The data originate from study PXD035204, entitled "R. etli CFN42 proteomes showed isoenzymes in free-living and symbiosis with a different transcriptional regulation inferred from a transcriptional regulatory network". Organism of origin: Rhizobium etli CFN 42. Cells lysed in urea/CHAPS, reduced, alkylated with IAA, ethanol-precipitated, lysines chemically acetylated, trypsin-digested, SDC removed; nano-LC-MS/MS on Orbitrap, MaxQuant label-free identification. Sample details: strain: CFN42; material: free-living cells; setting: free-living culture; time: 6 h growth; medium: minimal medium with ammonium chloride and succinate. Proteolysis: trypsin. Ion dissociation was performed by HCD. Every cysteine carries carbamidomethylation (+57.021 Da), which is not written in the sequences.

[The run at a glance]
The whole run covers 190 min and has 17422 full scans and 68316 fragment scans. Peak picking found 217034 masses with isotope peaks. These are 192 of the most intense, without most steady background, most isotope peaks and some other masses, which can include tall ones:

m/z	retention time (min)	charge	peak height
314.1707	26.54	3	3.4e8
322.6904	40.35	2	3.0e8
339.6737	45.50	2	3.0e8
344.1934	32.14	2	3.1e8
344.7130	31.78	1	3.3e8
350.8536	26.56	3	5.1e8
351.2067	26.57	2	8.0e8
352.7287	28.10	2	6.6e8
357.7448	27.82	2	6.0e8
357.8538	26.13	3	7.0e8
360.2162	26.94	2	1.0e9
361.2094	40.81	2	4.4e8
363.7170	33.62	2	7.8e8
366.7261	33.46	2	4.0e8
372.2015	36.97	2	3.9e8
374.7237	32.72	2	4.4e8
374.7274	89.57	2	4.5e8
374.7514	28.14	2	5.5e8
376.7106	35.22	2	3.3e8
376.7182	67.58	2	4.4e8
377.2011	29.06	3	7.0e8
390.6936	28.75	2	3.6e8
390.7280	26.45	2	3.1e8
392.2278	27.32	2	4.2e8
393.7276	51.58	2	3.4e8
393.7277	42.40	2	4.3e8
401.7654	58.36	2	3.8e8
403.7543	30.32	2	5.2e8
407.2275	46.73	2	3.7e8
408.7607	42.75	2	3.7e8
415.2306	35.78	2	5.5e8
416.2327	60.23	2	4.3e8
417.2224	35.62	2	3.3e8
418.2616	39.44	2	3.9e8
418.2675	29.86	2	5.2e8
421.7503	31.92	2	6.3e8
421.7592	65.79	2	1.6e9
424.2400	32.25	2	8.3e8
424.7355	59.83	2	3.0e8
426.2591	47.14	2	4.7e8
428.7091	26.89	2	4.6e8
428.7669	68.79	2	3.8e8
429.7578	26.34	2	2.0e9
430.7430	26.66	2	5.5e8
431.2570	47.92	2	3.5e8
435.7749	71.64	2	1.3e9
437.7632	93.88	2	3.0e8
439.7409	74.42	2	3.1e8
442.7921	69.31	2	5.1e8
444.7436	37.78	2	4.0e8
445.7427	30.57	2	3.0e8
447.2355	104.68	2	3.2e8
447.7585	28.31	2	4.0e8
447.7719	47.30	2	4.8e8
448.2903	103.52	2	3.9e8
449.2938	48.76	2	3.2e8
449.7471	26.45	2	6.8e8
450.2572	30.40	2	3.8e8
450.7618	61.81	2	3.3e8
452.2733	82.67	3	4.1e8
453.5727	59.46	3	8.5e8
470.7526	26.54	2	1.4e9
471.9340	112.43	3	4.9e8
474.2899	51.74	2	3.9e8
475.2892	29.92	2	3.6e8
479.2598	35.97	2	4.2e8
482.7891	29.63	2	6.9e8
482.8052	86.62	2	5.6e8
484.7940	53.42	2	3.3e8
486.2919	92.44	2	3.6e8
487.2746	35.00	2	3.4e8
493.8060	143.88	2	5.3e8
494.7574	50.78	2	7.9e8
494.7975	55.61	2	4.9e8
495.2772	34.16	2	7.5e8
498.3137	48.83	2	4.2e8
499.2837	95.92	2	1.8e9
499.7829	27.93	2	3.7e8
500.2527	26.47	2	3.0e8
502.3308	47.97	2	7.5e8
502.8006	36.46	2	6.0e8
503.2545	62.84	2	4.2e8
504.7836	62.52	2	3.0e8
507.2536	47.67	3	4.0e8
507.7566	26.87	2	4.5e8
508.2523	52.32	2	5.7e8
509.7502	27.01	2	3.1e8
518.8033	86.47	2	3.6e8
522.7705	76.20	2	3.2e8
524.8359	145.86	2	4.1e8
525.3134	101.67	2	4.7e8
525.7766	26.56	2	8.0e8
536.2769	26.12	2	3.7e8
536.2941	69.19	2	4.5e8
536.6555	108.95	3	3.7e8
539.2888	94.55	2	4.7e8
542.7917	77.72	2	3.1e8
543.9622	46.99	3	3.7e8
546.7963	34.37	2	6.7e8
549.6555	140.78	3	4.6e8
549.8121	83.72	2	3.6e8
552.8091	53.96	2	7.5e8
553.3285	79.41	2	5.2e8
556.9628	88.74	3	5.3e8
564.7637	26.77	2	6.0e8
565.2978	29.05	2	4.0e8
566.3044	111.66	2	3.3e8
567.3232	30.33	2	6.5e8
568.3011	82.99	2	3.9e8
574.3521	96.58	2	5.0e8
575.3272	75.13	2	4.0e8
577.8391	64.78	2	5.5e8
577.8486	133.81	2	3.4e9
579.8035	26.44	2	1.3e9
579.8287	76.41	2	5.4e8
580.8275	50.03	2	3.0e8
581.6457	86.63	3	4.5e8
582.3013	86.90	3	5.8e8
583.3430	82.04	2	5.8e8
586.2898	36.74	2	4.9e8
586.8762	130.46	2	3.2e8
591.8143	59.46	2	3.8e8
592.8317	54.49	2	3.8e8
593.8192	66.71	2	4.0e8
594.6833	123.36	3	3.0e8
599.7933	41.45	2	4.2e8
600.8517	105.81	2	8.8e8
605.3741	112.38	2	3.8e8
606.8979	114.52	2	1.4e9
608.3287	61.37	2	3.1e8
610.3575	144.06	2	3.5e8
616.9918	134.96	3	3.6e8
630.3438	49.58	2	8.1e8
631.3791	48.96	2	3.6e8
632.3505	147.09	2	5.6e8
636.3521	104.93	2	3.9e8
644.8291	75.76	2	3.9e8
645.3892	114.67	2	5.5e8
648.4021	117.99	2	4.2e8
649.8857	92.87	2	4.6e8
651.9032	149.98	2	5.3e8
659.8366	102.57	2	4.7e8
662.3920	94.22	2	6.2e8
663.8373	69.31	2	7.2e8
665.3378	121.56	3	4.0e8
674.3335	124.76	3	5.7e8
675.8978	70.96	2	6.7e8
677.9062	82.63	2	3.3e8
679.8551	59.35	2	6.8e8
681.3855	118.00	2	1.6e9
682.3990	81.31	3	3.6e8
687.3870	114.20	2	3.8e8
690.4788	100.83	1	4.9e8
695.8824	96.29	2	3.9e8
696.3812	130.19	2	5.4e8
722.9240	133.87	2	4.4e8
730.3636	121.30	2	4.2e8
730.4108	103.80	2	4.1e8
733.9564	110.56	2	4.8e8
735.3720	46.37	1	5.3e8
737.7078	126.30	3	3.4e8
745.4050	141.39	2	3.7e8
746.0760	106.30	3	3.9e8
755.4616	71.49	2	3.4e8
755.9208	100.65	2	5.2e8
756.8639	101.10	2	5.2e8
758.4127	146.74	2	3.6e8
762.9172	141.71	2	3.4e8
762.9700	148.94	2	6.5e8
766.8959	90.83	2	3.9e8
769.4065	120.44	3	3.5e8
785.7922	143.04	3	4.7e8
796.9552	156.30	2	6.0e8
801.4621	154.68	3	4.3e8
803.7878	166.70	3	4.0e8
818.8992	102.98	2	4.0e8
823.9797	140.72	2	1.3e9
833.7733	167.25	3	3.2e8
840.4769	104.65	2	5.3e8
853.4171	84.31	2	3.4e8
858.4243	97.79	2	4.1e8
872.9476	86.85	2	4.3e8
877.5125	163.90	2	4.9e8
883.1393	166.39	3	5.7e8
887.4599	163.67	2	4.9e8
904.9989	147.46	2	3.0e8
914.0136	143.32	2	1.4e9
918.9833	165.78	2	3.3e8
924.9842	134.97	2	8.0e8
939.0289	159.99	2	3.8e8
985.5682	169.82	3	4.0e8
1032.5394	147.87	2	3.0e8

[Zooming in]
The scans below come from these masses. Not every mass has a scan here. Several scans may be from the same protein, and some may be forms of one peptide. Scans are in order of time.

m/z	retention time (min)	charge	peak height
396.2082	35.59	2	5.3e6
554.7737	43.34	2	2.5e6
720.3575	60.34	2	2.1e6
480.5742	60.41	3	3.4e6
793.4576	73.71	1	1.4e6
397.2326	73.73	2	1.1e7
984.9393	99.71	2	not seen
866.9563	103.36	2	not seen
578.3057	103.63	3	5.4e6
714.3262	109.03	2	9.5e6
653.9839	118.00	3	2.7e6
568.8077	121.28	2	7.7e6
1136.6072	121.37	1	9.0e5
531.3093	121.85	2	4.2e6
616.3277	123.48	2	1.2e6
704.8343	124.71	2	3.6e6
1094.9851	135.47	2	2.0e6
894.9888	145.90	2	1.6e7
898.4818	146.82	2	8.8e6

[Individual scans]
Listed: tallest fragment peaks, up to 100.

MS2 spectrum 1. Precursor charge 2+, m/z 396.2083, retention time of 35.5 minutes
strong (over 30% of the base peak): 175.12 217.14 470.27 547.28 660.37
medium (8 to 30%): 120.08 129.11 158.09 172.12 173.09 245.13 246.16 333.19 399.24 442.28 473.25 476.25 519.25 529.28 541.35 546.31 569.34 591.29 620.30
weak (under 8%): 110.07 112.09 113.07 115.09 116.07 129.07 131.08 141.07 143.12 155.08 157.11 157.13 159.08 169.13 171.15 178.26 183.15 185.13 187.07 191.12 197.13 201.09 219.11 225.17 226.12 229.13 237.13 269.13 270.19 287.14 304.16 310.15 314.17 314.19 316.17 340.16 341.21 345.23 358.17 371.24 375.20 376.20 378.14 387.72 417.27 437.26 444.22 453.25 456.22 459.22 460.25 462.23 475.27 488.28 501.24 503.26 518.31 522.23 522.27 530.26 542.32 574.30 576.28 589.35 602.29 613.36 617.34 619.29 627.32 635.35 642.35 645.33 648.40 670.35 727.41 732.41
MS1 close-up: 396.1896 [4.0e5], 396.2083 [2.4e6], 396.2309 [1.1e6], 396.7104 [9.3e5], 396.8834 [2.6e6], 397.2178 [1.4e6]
Possible peptides:
1. MLATAER [99%]
Protein: Probable oxidoreductase protein (RHE_CH01346, Q2KAI6)
Peak assignments: {"112.09": "imm R-NH3", "155.08": "int. AT-H2O", "157.11": "y1-H2O", "157.13": "int. LA-CO", "158.09": "y1-NH3", "173.09": "int. AT", "175.12": "y1", "185.13": "int. LA", "201.09": "int. AE", "217.14": "a2", "245.13": "b2", "287.14": "y2-NH3", "304.16": "y2", "316.17": "b3", "358.17": "y3-NH3", "375.20": "y3", "459.22": "y4-NH3", "476.25": "y4", "529.28": "y5-H2O", "547.28": "y5", "642.35": "y6-H2O", "660.37": "y6"}
Probably mixed in: RLEAVTGESAR/3 at m/z 396.88, with y2 246.16, b2 270.19, y3 333.19, b3 399.24, y4 462.23, b4 470.27, y5 519.25, b5 569.34, y6 620.30, b7 727.41

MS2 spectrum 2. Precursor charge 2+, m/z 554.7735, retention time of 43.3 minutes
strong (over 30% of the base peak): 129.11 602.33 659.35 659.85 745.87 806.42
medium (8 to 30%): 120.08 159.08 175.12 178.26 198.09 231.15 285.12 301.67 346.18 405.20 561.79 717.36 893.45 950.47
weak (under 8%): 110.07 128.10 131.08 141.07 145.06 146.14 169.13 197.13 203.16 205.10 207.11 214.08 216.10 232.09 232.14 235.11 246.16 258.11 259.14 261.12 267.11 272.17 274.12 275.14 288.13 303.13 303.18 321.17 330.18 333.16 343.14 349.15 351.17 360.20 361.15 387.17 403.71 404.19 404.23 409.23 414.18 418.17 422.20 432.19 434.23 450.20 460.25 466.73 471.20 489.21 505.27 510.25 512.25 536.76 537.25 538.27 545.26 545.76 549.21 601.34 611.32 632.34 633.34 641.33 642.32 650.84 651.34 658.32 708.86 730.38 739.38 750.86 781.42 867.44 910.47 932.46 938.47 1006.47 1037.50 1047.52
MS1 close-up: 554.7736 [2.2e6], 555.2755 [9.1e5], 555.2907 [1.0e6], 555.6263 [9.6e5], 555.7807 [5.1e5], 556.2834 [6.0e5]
Possible peptides:
1. ASGSFGPTTAGR [99%]
Protein: Fumarate hydratase class I (fumB, Q2K7M1)
Peak assignments: {"120.08": "imm F", "131.08": "a2", "141.07": "b2-H2O", "145.06": "int. SG", "159.08": "b2", "175.12": "y1", "198.09": "b3-H2O", "205.10": "int. FG", "207.11": "int. SF-CO", "214.08": "int. SGS-H2O", "216.10": "b3", "232.09": "int. SGS", "232.14": "y2", "235.11": "int. SF", "275.14": "a4", "285.12": "b4-H2O", "301.67": "y6++", "303.13": "b4", "303.18": "y3", "321.17": "y7-H2O++", "330.18": "y7++", "349.15": "int. GSFG", "403.71": "y8++", "404.23": "y4", "422.20": "a5", "432.19": "b5-H2O", "450.20": "b5", "466.73": "y10-H2O++", "489.21": "b6-H2O", "505.27": "y5", "510.25": "y11-H2O++", "602.33": "y6", "641.33": "y7-H2O", "642.32": "y7-NH3", "659.35": "y7", "806.42": "y8", "893.45": "y9", "932.46": "y10-H2O", "950.47": "y10", "1037.50": "y11"}

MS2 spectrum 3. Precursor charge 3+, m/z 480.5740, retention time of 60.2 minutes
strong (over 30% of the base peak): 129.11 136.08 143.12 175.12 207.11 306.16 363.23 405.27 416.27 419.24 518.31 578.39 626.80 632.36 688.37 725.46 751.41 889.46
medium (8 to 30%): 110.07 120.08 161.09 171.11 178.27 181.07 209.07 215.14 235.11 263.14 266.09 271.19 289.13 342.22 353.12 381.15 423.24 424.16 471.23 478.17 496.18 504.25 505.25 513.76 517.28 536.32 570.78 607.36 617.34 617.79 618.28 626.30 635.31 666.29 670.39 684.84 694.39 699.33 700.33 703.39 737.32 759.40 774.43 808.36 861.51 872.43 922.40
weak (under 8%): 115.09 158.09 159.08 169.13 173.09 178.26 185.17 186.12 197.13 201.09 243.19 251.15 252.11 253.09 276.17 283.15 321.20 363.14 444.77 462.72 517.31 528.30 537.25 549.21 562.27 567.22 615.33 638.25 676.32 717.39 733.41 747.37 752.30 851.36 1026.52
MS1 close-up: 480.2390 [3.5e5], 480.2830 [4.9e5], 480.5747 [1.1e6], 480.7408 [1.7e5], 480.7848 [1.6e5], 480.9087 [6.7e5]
Possible peptides:
1. AVENHDAANVLMR [99%]
Protein: Probable oxidoreductase protein (RHE_CH01346, Q2KAI6)
Peak assignments: {"110.07": "imm H", "143.12": "a2", "158.09": "y1-NH3", "171.11": "b2", "175.12": "y1", "252.11": "int. NH", "253.09": "int. HD", "289.13": "y2-NH3", "306.16": "y2", "363.14": "int. ENH-H2O", "381.15": "int. ENH", "419.24": "y3", "496.18": "int. ENHD", "505.25": "y9-NH3++", "513.76": "y9++", "518.31": "y4", "562.27": "y10-NH3++", "570.78": "y10++", "615.33": "y5-NH3", "626.30": "y11-H2O++", "626.80": "y11-NH3++", "632.36": "y5", "635.31": "y11++", "666.29": "b6", "676.32": "y12-NH3++", "684.84": "y12++", "703.39": "y6", "737.32": "b7", "774.43": "y7", "808.36": "b8", "872.43": "y8-NH3", "889.46": "y8", "922.40": "b9", "1026.52": "y9"}

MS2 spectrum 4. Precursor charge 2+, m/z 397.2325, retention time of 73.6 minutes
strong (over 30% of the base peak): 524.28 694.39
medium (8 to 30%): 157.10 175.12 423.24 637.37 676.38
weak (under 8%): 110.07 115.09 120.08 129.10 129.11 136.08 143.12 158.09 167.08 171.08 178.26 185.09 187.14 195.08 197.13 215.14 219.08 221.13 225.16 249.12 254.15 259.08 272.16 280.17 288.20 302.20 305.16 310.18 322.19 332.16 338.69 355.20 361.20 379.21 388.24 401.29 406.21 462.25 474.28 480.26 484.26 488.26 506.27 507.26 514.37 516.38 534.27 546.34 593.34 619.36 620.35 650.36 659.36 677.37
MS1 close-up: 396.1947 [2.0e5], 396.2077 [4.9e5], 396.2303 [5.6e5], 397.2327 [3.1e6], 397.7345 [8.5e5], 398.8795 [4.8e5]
Possible peptides:
1. VGLTTFR [99%]
Protein: Sarcosine oxidase alpha subunit protein (soxAch, Q2K480)
Peak assignments: {"120.08": "imm F", "129.10": "a2", "157.10": "b2", "158.09": "y1-NH3", "175.12": "y1", "187.14": "int. LT-CO", "197.13": "int. LT-H2O", "215.14": "int. LT", "221.13": "int. TF-CO", "249.12": "int. TF", "254.15": "int. GLT-H2O", "272.16": "int. GLT", "305.16": "y2-NH3", "310.18": "y5-H2O++", "322.19": "y2", "338.69": "y6-H2O++", "406.21": "y3-NH3", "423.24": "y3", "506.27": "y4-H2O", "507.26": "y4-NH3", "524.28": "y4", "620.35": "y5-NH3", "637.37": "y5", "676.38": "y6-H2O", "694.39": "y6"}

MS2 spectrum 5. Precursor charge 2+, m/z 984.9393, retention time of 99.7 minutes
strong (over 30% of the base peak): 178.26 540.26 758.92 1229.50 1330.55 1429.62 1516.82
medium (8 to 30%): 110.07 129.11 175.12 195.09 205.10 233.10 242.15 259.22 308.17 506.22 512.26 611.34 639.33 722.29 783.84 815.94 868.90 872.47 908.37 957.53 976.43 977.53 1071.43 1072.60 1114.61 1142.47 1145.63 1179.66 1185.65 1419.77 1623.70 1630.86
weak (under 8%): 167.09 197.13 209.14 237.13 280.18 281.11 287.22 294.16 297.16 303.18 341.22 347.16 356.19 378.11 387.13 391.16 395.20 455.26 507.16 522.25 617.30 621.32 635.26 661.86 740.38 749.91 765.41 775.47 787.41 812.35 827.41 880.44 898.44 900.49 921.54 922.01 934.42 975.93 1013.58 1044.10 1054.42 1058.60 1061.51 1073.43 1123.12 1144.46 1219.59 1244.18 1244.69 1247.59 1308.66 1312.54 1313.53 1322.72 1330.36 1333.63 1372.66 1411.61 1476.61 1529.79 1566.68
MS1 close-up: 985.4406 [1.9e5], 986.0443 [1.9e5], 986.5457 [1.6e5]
Possible peptides:
1. TMLGHVTSAYWSENCGR [99%]
Protein: Sarcosine oxidase alpha subunit protein (soxAch, Q2K480)
Peak assignments: {"110.07": "imm H", "167.09": "int. GH-CO", "175.12": "y1", "195.09": "int. GH", "205.10": "a2", "209.14": "int. HV-CO", "233.10": "b2", "237.13": "int. HV", "294.16": "int. GHV", "308.17": "int. LGH", "395.20": "int. GHVT", "506.22": "y4", "512.26": "a5", "522.25": "b5-H2O", "540.26": "b5", "611.34": "a6", "621.32": "b6-H2O", "635.26": "y5", "639.33": "b6", "722.29": "y6", "740.38": "b7", "783.84": "y13++", "812.35": "y14++", "827.41": "b8", "868.90": "y15++", "880.44": "b9-H2O", "898.44": "b9", "908.37": "y7", "934.42": "y16++", "975.93": "precursor-H2O++", "976.43": "precursor-NH3++", "1061.51": "b10", "1071.43": "y8", "1142.47": "y9", "1219.59": "a11", "1229.50": "y10", "1247.59": "b11", "1312.54": "y11-H2O", "1313.53": "y11-NH3", "1330.55": "y11", "1411.61": "y12-H2O", "1429.62": "y12", "1566.68": "y13", "1623.70": "y14"}

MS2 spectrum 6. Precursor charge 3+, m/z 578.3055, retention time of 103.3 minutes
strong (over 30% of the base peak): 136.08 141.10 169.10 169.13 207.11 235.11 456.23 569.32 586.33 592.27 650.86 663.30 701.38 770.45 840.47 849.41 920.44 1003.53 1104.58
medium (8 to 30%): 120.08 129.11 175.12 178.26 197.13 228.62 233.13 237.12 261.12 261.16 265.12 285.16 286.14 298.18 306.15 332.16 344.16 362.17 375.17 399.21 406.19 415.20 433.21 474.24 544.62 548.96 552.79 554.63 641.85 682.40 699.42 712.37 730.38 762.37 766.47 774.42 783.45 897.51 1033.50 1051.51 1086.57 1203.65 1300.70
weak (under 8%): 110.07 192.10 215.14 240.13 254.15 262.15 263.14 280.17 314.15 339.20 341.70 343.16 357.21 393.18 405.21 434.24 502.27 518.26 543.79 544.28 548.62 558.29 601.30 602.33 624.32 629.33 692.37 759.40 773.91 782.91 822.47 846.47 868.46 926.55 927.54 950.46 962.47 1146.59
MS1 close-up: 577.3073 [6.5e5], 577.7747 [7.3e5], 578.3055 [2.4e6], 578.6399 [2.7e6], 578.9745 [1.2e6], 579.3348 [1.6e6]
Possible peptides:
1. APYTPVTYGTLIGHSR [98%]
Protein: Sarcosine oxidase alpha subunit protein (soxAch, Q2K480)
Peak assignments: {"110.07": "imm H", "136.08": "imm Y", "141.10": "a2", "169.10": "b2", "169.13": "int. PV-CO", "175.12": "y1", "197.13": "int. PV", "215.14": "int. TL", "228.62": "y4++", "233.13": "int. PY-CO", "237.12": "int. YT-CO", "261.12": "int. PY", "262.15": "y2", "265.12": "int. YT", "280.17": "int. TPV-H2O", "285.16": "y5++", "298.18": "int. TPV", "314.15": "b3-H2O", "332.16": "b3", "341.70": "y6++", "344.16": "int. PYT-H2O", "362.17": "int. PYT", "399.21": "y3", "405.21": "a4", "415.20": "b4-H2O", "433.21": "b4", "456.23": "y4", "502.27": "y9++", "518.26": "int. PVTYG", "543.79": "y10-H2O++", "544.28": "y10-NH3++", "552.79": "y10++", "554.63": "y15+++", "558.29": "int. PYTPV", "569.32": "y5", "602.33": "y11++", "629.33": "b6", "641.85": "y12-H2O++", "650.86": "y12++", "682.40": "y6", "692.37": "y13-H2O++", "701.38": "y13++", "712.37": "b7-H2O", "730.38": "b7", "773.91": "y14-H2O++", "782.91": "y14++", "783.45": "y7", "840.47": "y8", "950.46": "b9", "1003.53": "y9", "1033.50": "b10-H2O", "1051.51": "b10", "1086.57": "y10-H2O", "1104.58": "y10", "1146.59": "b11-H2O", "1203.65": "y11", "1300.70": "y12"}

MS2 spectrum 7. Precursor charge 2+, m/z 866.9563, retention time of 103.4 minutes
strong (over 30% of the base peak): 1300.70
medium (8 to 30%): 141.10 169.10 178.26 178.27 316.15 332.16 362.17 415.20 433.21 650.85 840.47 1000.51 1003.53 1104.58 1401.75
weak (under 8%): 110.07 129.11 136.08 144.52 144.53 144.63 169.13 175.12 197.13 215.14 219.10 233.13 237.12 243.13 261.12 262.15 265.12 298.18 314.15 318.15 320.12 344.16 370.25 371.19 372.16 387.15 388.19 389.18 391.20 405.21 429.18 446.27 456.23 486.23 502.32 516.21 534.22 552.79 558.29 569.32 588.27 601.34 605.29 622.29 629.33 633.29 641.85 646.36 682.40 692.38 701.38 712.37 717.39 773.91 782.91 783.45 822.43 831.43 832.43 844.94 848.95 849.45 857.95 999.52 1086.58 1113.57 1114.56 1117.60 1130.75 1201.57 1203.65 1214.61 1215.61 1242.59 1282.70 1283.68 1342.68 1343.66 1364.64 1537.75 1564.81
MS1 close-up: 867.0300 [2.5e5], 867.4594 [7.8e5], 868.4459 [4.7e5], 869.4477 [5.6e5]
Same neutral mass as scan 6, in a different charge state and at about the same time. Shared peaks include scan 6's y9, y10, y10++, y11, y12, y12++, y13++ and y14++.
Possible peptides:
1. APYTPVTYGTLIGHSR [99%]
Protein: Sarcosine oxidase alpha subunit protein (soxAch, Q2K480)
Peak assignments: {"110.07": "imm H", "136.08": "imm Y", "141.10": "a2", "169.10": "b2", "169.13": "int. PV-CO", "175.12": "y1", "197.13": "int. PV", "215.14": "int. TL", "233.13": "int. PY-CO", "237.12": "int. YT-CO", "261.12": "int. PY", "262.15": "y2", "265.12": "int. YT", "298.18": "int. TPV", "314.15": "b3-H2O", "332.16": "b3", "344.16": "int. PYT-H2O", "362.17": "int. PYT", "405.21": "a4", "415.20": "b4-H2O", "433.21": "b4", "456.23": "y4", "552.79": "y10++", "558.29": "int. PYTPV", "569.32": "y5", "601.34": "a6", "629.33": "b6", "641.85": "y12-H2O++", "650.85": "y12++", "682.40": "y6", "692.38": "y13-H2O++", "701.38": "y13++", "712.37": "b7-H2O", "773.91": "y14-H2O++", "782.91": "y14++", "783.45": "y7", "822.43": "y15-H2O++", "831.43": "y15++", "840.47": "y8", "857.95": "precursor-H2O++", "1003.53": "y9", "1086.58": "y10-H2O", "1104.58": "y10", "1203.65": "y11", "1282.70": "y12-H2O", "1283.68": "y12-NH3", "1300.70": "y12", "1401.75": "y13", "1564.81": "y14"}

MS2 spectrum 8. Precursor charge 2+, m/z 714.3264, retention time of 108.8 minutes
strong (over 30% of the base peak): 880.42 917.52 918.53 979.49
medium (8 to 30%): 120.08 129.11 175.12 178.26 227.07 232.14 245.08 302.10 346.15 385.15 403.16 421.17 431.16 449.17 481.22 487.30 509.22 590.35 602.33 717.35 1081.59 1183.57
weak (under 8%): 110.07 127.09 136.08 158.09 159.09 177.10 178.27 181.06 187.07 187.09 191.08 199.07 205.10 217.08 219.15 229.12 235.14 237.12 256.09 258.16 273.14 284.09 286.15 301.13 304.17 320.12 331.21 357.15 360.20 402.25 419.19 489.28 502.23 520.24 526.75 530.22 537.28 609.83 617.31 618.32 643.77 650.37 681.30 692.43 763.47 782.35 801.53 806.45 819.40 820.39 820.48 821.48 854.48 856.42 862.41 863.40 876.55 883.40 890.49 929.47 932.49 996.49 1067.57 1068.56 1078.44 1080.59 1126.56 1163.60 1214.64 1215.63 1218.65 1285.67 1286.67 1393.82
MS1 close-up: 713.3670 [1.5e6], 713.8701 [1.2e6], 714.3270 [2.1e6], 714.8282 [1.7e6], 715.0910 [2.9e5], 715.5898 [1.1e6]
Possible peptides:
1. EDGFVYDDGVVGR [99%]
Protein: Sarcosine oxidase alpha subunit protein (soxAch, Q2K480)
Peak assignments: {"120.08": "imm F", "136.08": "imm Y", "158.09": "y1-NH3", "175.12": "y1", "177.10": "int. GF-CO", "205.10": "int. GF", "217.08": "a2", "227.07": "b2-H2O", "232.14": "y2", "245.08": "b2", "284.09": "b3-H2O", "302.10": "b3", "304.17": "int. GFV", "320.12": "int. DGF", "331.21": "y3", "419.19": "int. DGFV", "421.17": "a4", "431.16": "b4-H2O", "449.17": "b4", "487.30": "y5", "530.22": "b5-H2O", "602.33": "y6", "717.35": "y7", "862.41": "y8-H2O", "880.42": "y8", "979.49": "y9", "1126.56": "y10", "1183.57": "y11"}

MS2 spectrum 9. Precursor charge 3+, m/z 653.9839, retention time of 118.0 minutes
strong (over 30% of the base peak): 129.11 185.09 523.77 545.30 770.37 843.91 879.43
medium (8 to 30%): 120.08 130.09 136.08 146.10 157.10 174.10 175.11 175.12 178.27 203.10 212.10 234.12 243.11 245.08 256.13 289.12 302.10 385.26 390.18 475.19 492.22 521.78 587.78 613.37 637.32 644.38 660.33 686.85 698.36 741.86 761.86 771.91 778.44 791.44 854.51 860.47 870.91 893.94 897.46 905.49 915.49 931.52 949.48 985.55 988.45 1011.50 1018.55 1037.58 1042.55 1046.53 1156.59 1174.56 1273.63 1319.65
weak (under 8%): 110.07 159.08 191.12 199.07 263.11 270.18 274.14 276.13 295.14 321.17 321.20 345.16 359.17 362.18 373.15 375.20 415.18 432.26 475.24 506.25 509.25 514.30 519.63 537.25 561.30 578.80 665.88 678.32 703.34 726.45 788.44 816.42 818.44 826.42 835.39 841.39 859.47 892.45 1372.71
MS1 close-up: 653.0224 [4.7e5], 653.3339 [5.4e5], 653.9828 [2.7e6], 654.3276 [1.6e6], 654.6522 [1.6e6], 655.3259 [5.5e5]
Possible peptides:
1. TTAFGYYNHNFVGLAER [99%]
Protein: Sarcosine oxidase alpha subunit protein (soxAch, Q2K480)
Peak assignments: {"110.07": "imm H", "120.08": "imm F", "136.08": "imm Y", "175.11": "a2", "175.12": "y1", "185.09": "b2-H2O", "203.10": "b2", "256.13": "b3-H2O", "270.18": "int. VGL", "274.14": "b3", "276.13": "int. AFG", "375.20": "y3", "521.78": "y9++", "545.30": "y5", "578.80": "y10++", "644.38": "y6", "660.33": "y11++", "741.86": "y12++", "761.86": "y13-NH3++", "770.37": "y13++", "791.44": "y7", "835.39": "y14-NH3++", "843.91": "y14++", "870.91": "y15-NH3++", "879.43": "y15++", "905.49": "y8", "1042.55": "y9", "1156.59": "y10", "1319.65": "y11"}

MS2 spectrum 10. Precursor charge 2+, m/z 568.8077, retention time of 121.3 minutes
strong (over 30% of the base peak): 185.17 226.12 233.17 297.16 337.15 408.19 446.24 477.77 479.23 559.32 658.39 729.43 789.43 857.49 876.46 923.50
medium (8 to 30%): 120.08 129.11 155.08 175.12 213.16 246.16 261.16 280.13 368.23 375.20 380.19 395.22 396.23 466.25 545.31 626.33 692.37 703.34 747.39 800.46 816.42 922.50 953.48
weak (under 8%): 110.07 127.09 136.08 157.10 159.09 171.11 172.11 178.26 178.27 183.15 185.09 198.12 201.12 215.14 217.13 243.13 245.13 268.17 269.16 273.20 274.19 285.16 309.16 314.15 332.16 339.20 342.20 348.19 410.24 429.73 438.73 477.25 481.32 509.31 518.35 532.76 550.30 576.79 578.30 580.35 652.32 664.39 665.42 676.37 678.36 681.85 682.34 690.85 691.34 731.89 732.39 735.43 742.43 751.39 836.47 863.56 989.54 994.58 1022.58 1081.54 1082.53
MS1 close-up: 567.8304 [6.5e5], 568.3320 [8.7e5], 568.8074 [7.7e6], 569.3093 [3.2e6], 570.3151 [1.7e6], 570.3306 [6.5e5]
Possible peptides:
1. (pyro)-QAPGAAVLAEAR [99%]
Protein: Sarcosine oxidase alpha subunit protein (soxAch, Q2K480)
Peak assignments: {"155.08": "a2", "171.11": "int. AV", "175.12": "y1", "226.12": "int. APG", "246.16": "y2", "280.13": "b3", "297.16": "int. APGA", "309.16": "a4", "337.15": "b4", "375.20": "y3", "380.19": "a5", "396.23": "int. PGAAV", "408.19": "b5", "446.24": "y4", "477.77": "y10++", "479.23": "b6", "509.31": "int. PGAAVL", "550.30": "a7", "559.32": "y5", "578.30": "b7", "658.39": "y6", "729.43": "y7", "800.46": "y8", "857.49": "y9"}
Probably mixed in: LVLEVAQHLGENEVR/3 at m/z 569.32, with b2 213.16, y2 274.19, y6 703.34, y7 816.42, y8 953.48, y9 1081.54

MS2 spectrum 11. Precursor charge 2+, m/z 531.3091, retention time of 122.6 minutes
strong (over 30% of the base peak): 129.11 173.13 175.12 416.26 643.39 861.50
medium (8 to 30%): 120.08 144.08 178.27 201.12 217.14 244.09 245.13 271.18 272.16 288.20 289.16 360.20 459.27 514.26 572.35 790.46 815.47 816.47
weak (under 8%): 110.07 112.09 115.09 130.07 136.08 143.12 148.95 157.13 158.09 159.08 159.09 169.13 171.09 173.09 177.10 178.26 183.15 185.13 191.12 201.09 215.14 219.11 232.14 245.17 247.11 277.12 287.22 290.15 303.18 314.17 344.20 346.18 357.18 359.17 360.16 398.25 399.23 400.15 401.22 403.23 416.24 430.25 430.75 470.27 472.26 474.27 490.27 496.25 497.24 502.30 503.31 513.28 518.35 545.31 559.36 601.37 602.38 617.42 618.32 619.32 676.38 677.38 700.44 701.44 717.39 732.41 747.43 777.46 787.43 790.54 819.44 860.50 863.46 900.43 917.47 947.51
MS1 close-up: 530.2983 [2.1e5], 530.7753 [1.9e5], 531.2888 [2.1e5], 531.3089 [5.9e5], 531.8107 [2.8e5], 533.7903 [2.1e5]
Possible peptides:
1. SIAFALVAGGR [99%]
Protein: Sarcosine oxidase alpha subunit protein (soxAch, Q2K480)
Peak assignments: {"112.09": "imm R-NH3", "120.08": "imm F", "158.09": "y1-NH3", "173.13": "a2", "175.12": "y1", "201.12": "b2", "232.14": "y2", "272.16": "b3", "289.16": "y3", "290.15": "int. AFA", "360.20": "y4", "401.22": "b4-H2O", "403.23": "int. IAFA", "459.27": "y5", "472.26": "b5-H2O", "490.27": "b5", "572.35": "y6", "643.39": "y7", "790.46": "y8", "861.50": "y9"}

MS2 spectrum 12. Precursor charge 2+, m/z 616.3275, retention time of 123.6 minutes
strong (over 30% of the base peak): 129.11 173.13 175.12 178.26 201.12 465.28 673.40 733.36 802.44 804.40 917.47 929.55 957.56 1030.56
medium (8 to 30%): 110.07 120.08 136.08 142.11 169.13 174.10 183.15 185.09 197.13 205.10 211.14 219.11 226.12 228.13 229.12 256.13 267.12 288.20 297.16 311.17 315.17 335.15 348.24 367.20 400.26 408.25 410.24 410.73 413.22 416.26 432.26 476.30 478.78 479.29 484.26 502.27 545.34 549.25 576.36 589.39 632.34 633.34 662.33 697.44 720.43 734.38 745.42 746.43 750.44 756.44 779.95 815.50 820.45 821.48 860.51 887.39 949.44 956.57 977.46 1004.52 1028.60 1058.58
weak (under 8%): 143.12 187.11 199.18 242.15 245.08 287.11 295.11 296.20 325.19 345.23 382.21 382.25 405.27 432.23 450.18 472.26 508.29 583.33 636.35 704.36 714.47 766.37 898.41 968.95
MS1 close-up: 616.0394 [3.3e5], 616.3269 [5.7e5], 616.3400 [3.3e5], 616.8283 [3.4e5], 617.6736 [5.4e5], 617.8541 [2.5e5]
Possible peptides:
1. AGVSIAAIVDCR [99%]
Protein: Sarcosine oxidase alpha subunit protein (soxAch, Q2K480)
Peak assignments: {"175.12": "y1", "228.13": "b3", "297.16": "b4-H2O", "315.17": "b4", "335.15": "y2", "410.24": "b5-H2O", "450.18": "y3", "549.25": "y4", "662.33": "y5", "733.36": "y6", "804.40": "y7", "1004.52": "y9"}

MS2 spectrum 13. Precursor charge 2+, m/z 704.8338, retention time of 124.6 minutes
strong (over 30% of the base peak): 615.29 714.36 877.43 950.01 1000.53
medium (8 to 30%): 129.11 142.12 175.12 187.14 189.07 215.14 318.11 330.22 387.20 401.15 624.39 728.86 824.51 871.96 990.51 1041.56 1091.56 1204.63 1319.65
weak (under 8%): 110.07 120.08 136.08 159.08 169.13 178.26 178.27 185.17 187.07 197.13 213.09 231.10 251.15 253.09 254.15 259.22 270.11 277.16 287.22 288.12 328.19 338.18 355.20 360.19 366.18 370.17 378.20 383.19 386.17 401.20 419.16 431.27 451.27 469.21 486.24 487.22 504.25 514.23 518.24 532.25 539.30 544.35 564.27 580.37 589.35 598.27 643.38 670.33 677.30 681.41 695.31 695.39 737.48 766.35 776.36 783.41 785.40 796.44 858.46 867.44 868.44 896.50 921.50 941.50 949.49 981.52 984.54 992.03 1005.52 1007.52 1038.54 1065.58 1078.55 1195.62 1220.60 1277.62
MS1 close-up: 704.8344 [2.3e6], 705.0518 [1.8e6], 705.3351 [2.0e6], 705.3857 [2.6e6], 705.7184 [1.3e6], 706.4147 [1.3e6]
Possible peptides:
1. MGETLYVPMPDR [99%]
Protein: Sarcosine oxidase alpha subunit protein (soxAch, Q2K480)
Peak assignments: {"136.08": "imm Y", "159.08": "int. GE-CO", "169.13": "int. VP-CO", "175.12": "y1", "187.07": "int. GE", "187.14": "int. TL-CO", "189.07": "b2", "197.13": "int. VP", "213.09": "int. PD", "215.14": "int. TL", "231.10": "int. ET", "270.11": "int. GET-H2O", "277.16": "int. LY", "288.12": "int. GET", "318.11": "b3", "360.19": "int. YVP", "370.17": "y3-NH3", "378.20": "int. TLY", "387.20": "y3", "401.15": "b4-H2O", "401.20": "int. GETL", "419.16": "b4", "504.25": "a5", "514.23": "b5-H2O", "518.24": "y4", "532.25": "b5", "598.27": "y5-NH3", "615.29": "y5", "677.30": "b6-H2O", "695.31": "b6", "714.36": "y6", "776.36": "b7-H2O", "877.43": "y7", "990.51": "y8", "1091.56": "y9", "1220.60": "y10", "1277.62": "y11"}

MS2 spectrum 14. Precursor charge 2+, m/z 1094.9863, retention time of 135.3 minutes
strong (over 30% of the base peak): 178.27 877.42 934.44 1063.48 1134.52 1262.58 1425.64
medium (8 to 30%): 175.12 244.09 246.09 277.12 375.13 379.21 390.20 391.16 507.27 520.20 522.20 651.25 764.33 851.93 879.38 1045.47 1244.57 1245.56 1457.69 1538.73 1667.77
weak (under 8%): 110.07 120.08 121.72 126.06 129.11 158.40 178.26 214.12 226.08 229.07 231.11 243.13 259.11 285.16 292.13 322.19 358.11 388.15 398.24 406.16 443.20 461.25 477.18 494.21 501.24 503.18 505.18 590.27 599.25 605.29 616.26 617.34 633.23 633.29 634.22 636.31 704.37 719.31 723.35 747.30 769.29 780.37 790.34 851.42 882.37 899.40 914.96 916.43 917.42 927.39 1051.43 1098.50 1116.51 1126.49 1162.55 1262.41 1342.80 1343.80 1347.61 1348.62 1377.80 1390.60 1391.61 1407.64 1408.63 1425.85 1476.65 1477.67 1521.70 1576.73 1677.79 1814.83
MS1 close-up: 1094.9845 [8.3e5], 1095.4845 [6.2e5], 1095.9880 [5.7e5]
Possible peptides:
1. MNEFELYQAEGPGSEQGFR [99%]
Protein: Probable oxidoreductase protein (RHE_CH01346, Q2KAI6)
Peak assignments: {"120.08": "imm F", "175.12": "y1", "226.08": "int. NE-H2O", "229.07": "b2-NH3", "243.13": "int. EL", "244.09": "int. NE", "246.09": "b2", "259.11": "int. EF-H2O", "277.12": "int. EF", "292.13": "int. YQ", "322.19": "y2", "358.11": "b3-NH3", "375.13": "b3", "379.21": "y3", "388.15": "int. EFE-H2O", "390.20": "int. FEL", "391.16": "int. NEF", "406.16": "int. EFE", "494.21": "a4", "505.18": "b4-NH3", "507.27": "y4", "520.20": "int. NEFE", "522.20": "b4", "633.23": "b5-H2O", "634.22": "b5-NH3", "636.31": "y5", "651.25": "b5", "723.35": "y6", "747.30": "b6-NH3", "764.33": "b6", "780.37": "y7", "877.42": "y8", "899.40": "y16-NH3++", "916.43": "y9-H2O", "917.42": "y9-NH3", "927.39": "b7", "934.44": "y9", "1045.47": "y10-H2O", "1063.48": "y10", "1116.51": "y11-H2O", "1126.49": "b9", "1134.52": "y11", "1244.57": "y12-H2O", "1245.56": "y12-NH3", "1262.58": "y12", "1391.61": "b12-H2O", "1407.64": "y13-H2O", "1408.63": "y13-NH3", "1425.64": "y13", "1521.70": "y14-NH3", "1538.73": "y14", "1667.77": "y15", "1814.83": "y16"}

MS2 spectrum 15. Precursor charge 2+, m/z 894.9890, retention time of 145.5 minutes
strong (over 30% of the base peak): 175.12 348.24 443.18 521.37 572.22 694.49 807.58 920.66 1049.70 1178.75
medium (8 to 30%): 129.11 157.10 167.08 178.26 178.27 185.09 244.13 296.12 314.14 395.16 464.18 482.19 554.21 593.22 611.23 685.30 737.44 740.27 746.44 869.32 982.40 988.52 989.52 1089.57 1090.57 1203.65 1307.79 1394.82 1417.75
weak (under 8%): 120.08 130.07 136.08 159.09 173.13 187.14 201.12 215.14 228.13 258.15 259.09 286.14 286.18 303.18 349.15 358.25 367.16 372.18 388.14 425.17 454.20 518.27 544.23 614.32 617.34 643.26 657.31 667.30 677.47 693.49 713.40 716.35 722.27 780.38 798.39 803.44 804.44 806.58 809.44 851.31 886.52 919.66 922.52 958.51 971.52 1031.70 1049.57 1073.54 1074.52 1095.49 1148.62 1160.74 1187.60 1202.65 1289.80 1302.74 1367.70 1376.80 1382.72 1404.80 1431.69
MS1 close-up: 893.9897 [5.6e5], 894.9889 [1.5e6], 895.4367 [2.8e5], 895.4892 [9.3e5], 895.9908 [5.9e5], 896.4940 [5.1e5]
Possible peptides:
1. SLGIDVLTGQSVVNTAGR selected as M+2 [40%]
Protein: Sarcosine oxidase alpha subunit protein (soxAch, Q2K480), if the peptide is right
Peak assignments: {"173.13": "a2", "175.12": "y1", "201.12": "b2", "258.15": "b3", "303.18": "y3", "518.27": "y5", "617.34": "y6", "803.44": "y8", "804.44": "y8 iso1", "988.52": "y10", "989.52": "y10 iso1", "1089.57": "y11", "1090.57": "y11 iso1", "1202.65": "y12", "1203.65": "y12 iso1"}

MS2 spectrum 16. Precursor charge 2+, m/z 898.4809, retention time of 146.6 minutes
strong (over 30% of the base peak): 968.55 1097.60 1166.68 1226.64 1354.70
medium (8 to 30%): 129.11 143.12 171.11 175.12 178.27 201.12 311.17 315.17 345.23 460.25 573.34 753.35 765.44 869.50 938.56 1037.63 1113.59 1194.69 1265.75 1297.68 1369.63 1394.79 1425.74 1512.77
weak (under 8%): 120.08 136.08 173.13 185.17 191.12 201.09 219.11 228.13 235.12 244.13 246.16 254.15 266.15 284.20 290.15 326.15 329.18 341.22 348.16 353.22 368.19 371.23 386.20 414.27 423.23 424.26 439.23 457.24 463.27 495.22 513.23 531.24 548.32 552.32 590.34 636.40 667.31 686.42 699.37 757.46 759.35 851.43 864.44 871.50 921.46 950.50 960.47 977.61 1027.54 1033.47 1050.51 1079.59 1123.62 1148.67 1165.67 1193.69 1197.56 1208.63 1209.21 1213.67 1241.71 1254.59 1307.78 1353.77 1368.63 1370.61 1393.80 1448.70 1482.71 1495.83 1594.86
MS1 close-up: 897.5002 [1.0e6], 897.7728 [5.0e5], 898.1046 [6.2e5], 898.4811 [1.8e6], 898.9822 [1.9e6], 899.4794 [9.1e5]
Possible peptides:
1. GILSAGAEEPNALIDVAR [99%]
Protein: Sarcosine oxidase alpha subunit protein (soxAch, Q2K480)
Peak assignments: {"143.12": "a2", "171.11": "b2", "173.13": "int. LS-CO", "175.12": "y1", "201.09": "int. AE", "201.12": "int. LS", "246.16": "y2", "284.20": "b3", "329.18": "int. LSAG", "345.23": "y3", "353.22": "b4-H2O", "371.23": "b4", "424.26": "b5-H2O", "460.25": "y4", "552.32": "b7-H2O", "573.34": "y5", "686.42": "y6", "699.37": "b8", "757.46": "y7", "871.50": "y8", "968.55": "y9", "1079.59": "y10-H2O", "1097.60": "y10", "1208.63": "y11-H2O", "1226.64": "y11", "1297.68": "y12", "1354.70": "y13", "1425.74": "y14", "1512.77": "y15"}

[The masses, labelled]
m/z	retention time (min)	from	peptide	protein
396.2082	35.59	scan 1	MLATAER	Probable oxidoreductase protein (Q2KAI6)
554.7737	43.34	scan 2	ASGSFGPTTAGR	fumB
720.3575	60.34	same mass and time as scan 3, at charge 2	AVENHDAANVLMR	Probable oxidoreductase protein (Q2KAI6)
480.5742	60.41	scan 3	AVENHDAANVLMR	Probable oxidoreductase protein (Q2KAI6)
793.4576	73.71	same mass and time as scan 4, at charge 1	VGLTTFR	soxAch
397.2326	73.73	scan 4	VGLTTFR	soxAch
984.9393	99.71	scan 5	TMLGHVTSAYWSENCGR	soxAch
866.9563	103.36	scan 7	APYTPVTYGTLIGHSR	soxAch
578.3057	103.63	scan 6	APYTPVTYGTLIGHSR	soxAch
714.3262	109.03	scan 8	EDGFVYDDGVVGR	soxAch
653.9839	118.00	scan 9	TTAFGYYNHNFVGLAER	soxAch
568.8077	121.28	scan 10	(pyro)-QAPGAAVLAEAR	soxAch
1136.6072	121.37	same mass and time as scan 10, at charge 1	(pyro)-QAPGAAVLAEAR	soxAch
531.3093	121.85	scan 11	SIAFALVAGGR	soxAch
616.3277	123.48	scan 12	AGVSIAAIVDCR	soxAch
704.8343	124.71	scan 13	MGETLYVPMPDR	soxAch
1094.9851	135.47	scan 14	MNEFELYQAEGPGSEQGFR	Probable oxidoreductase protein (Q2KAI6)
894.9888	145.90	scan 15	SLGIDVLTGQSVVNTAGR selected as M+2 (only a guess)	soxAch, if the peptide is right
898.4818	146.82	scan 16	GILSAGAEEPNALIDVAR	soxAch

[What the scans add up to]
- Scans 1, 3 and 14: 3 peptides of Probable oxidoreductase protein (RHE_CH01346, Q2KAI6). These scans cover residues 115-121, 226-238 and 278-296 of its 371 residues.
- Scans 4, 5, 6, 7, 8, 9, 10, 11, 12, 13 and 16: 10 peptides of Sarcosine oxidase alpha subunit protein (soxAch, Q2K480). These scans cover residues 59-76, 245-261, 347-370, 579-601, 704-716, 935-962 and 965-976 of its 997 residues. Scan 15 may belong here too.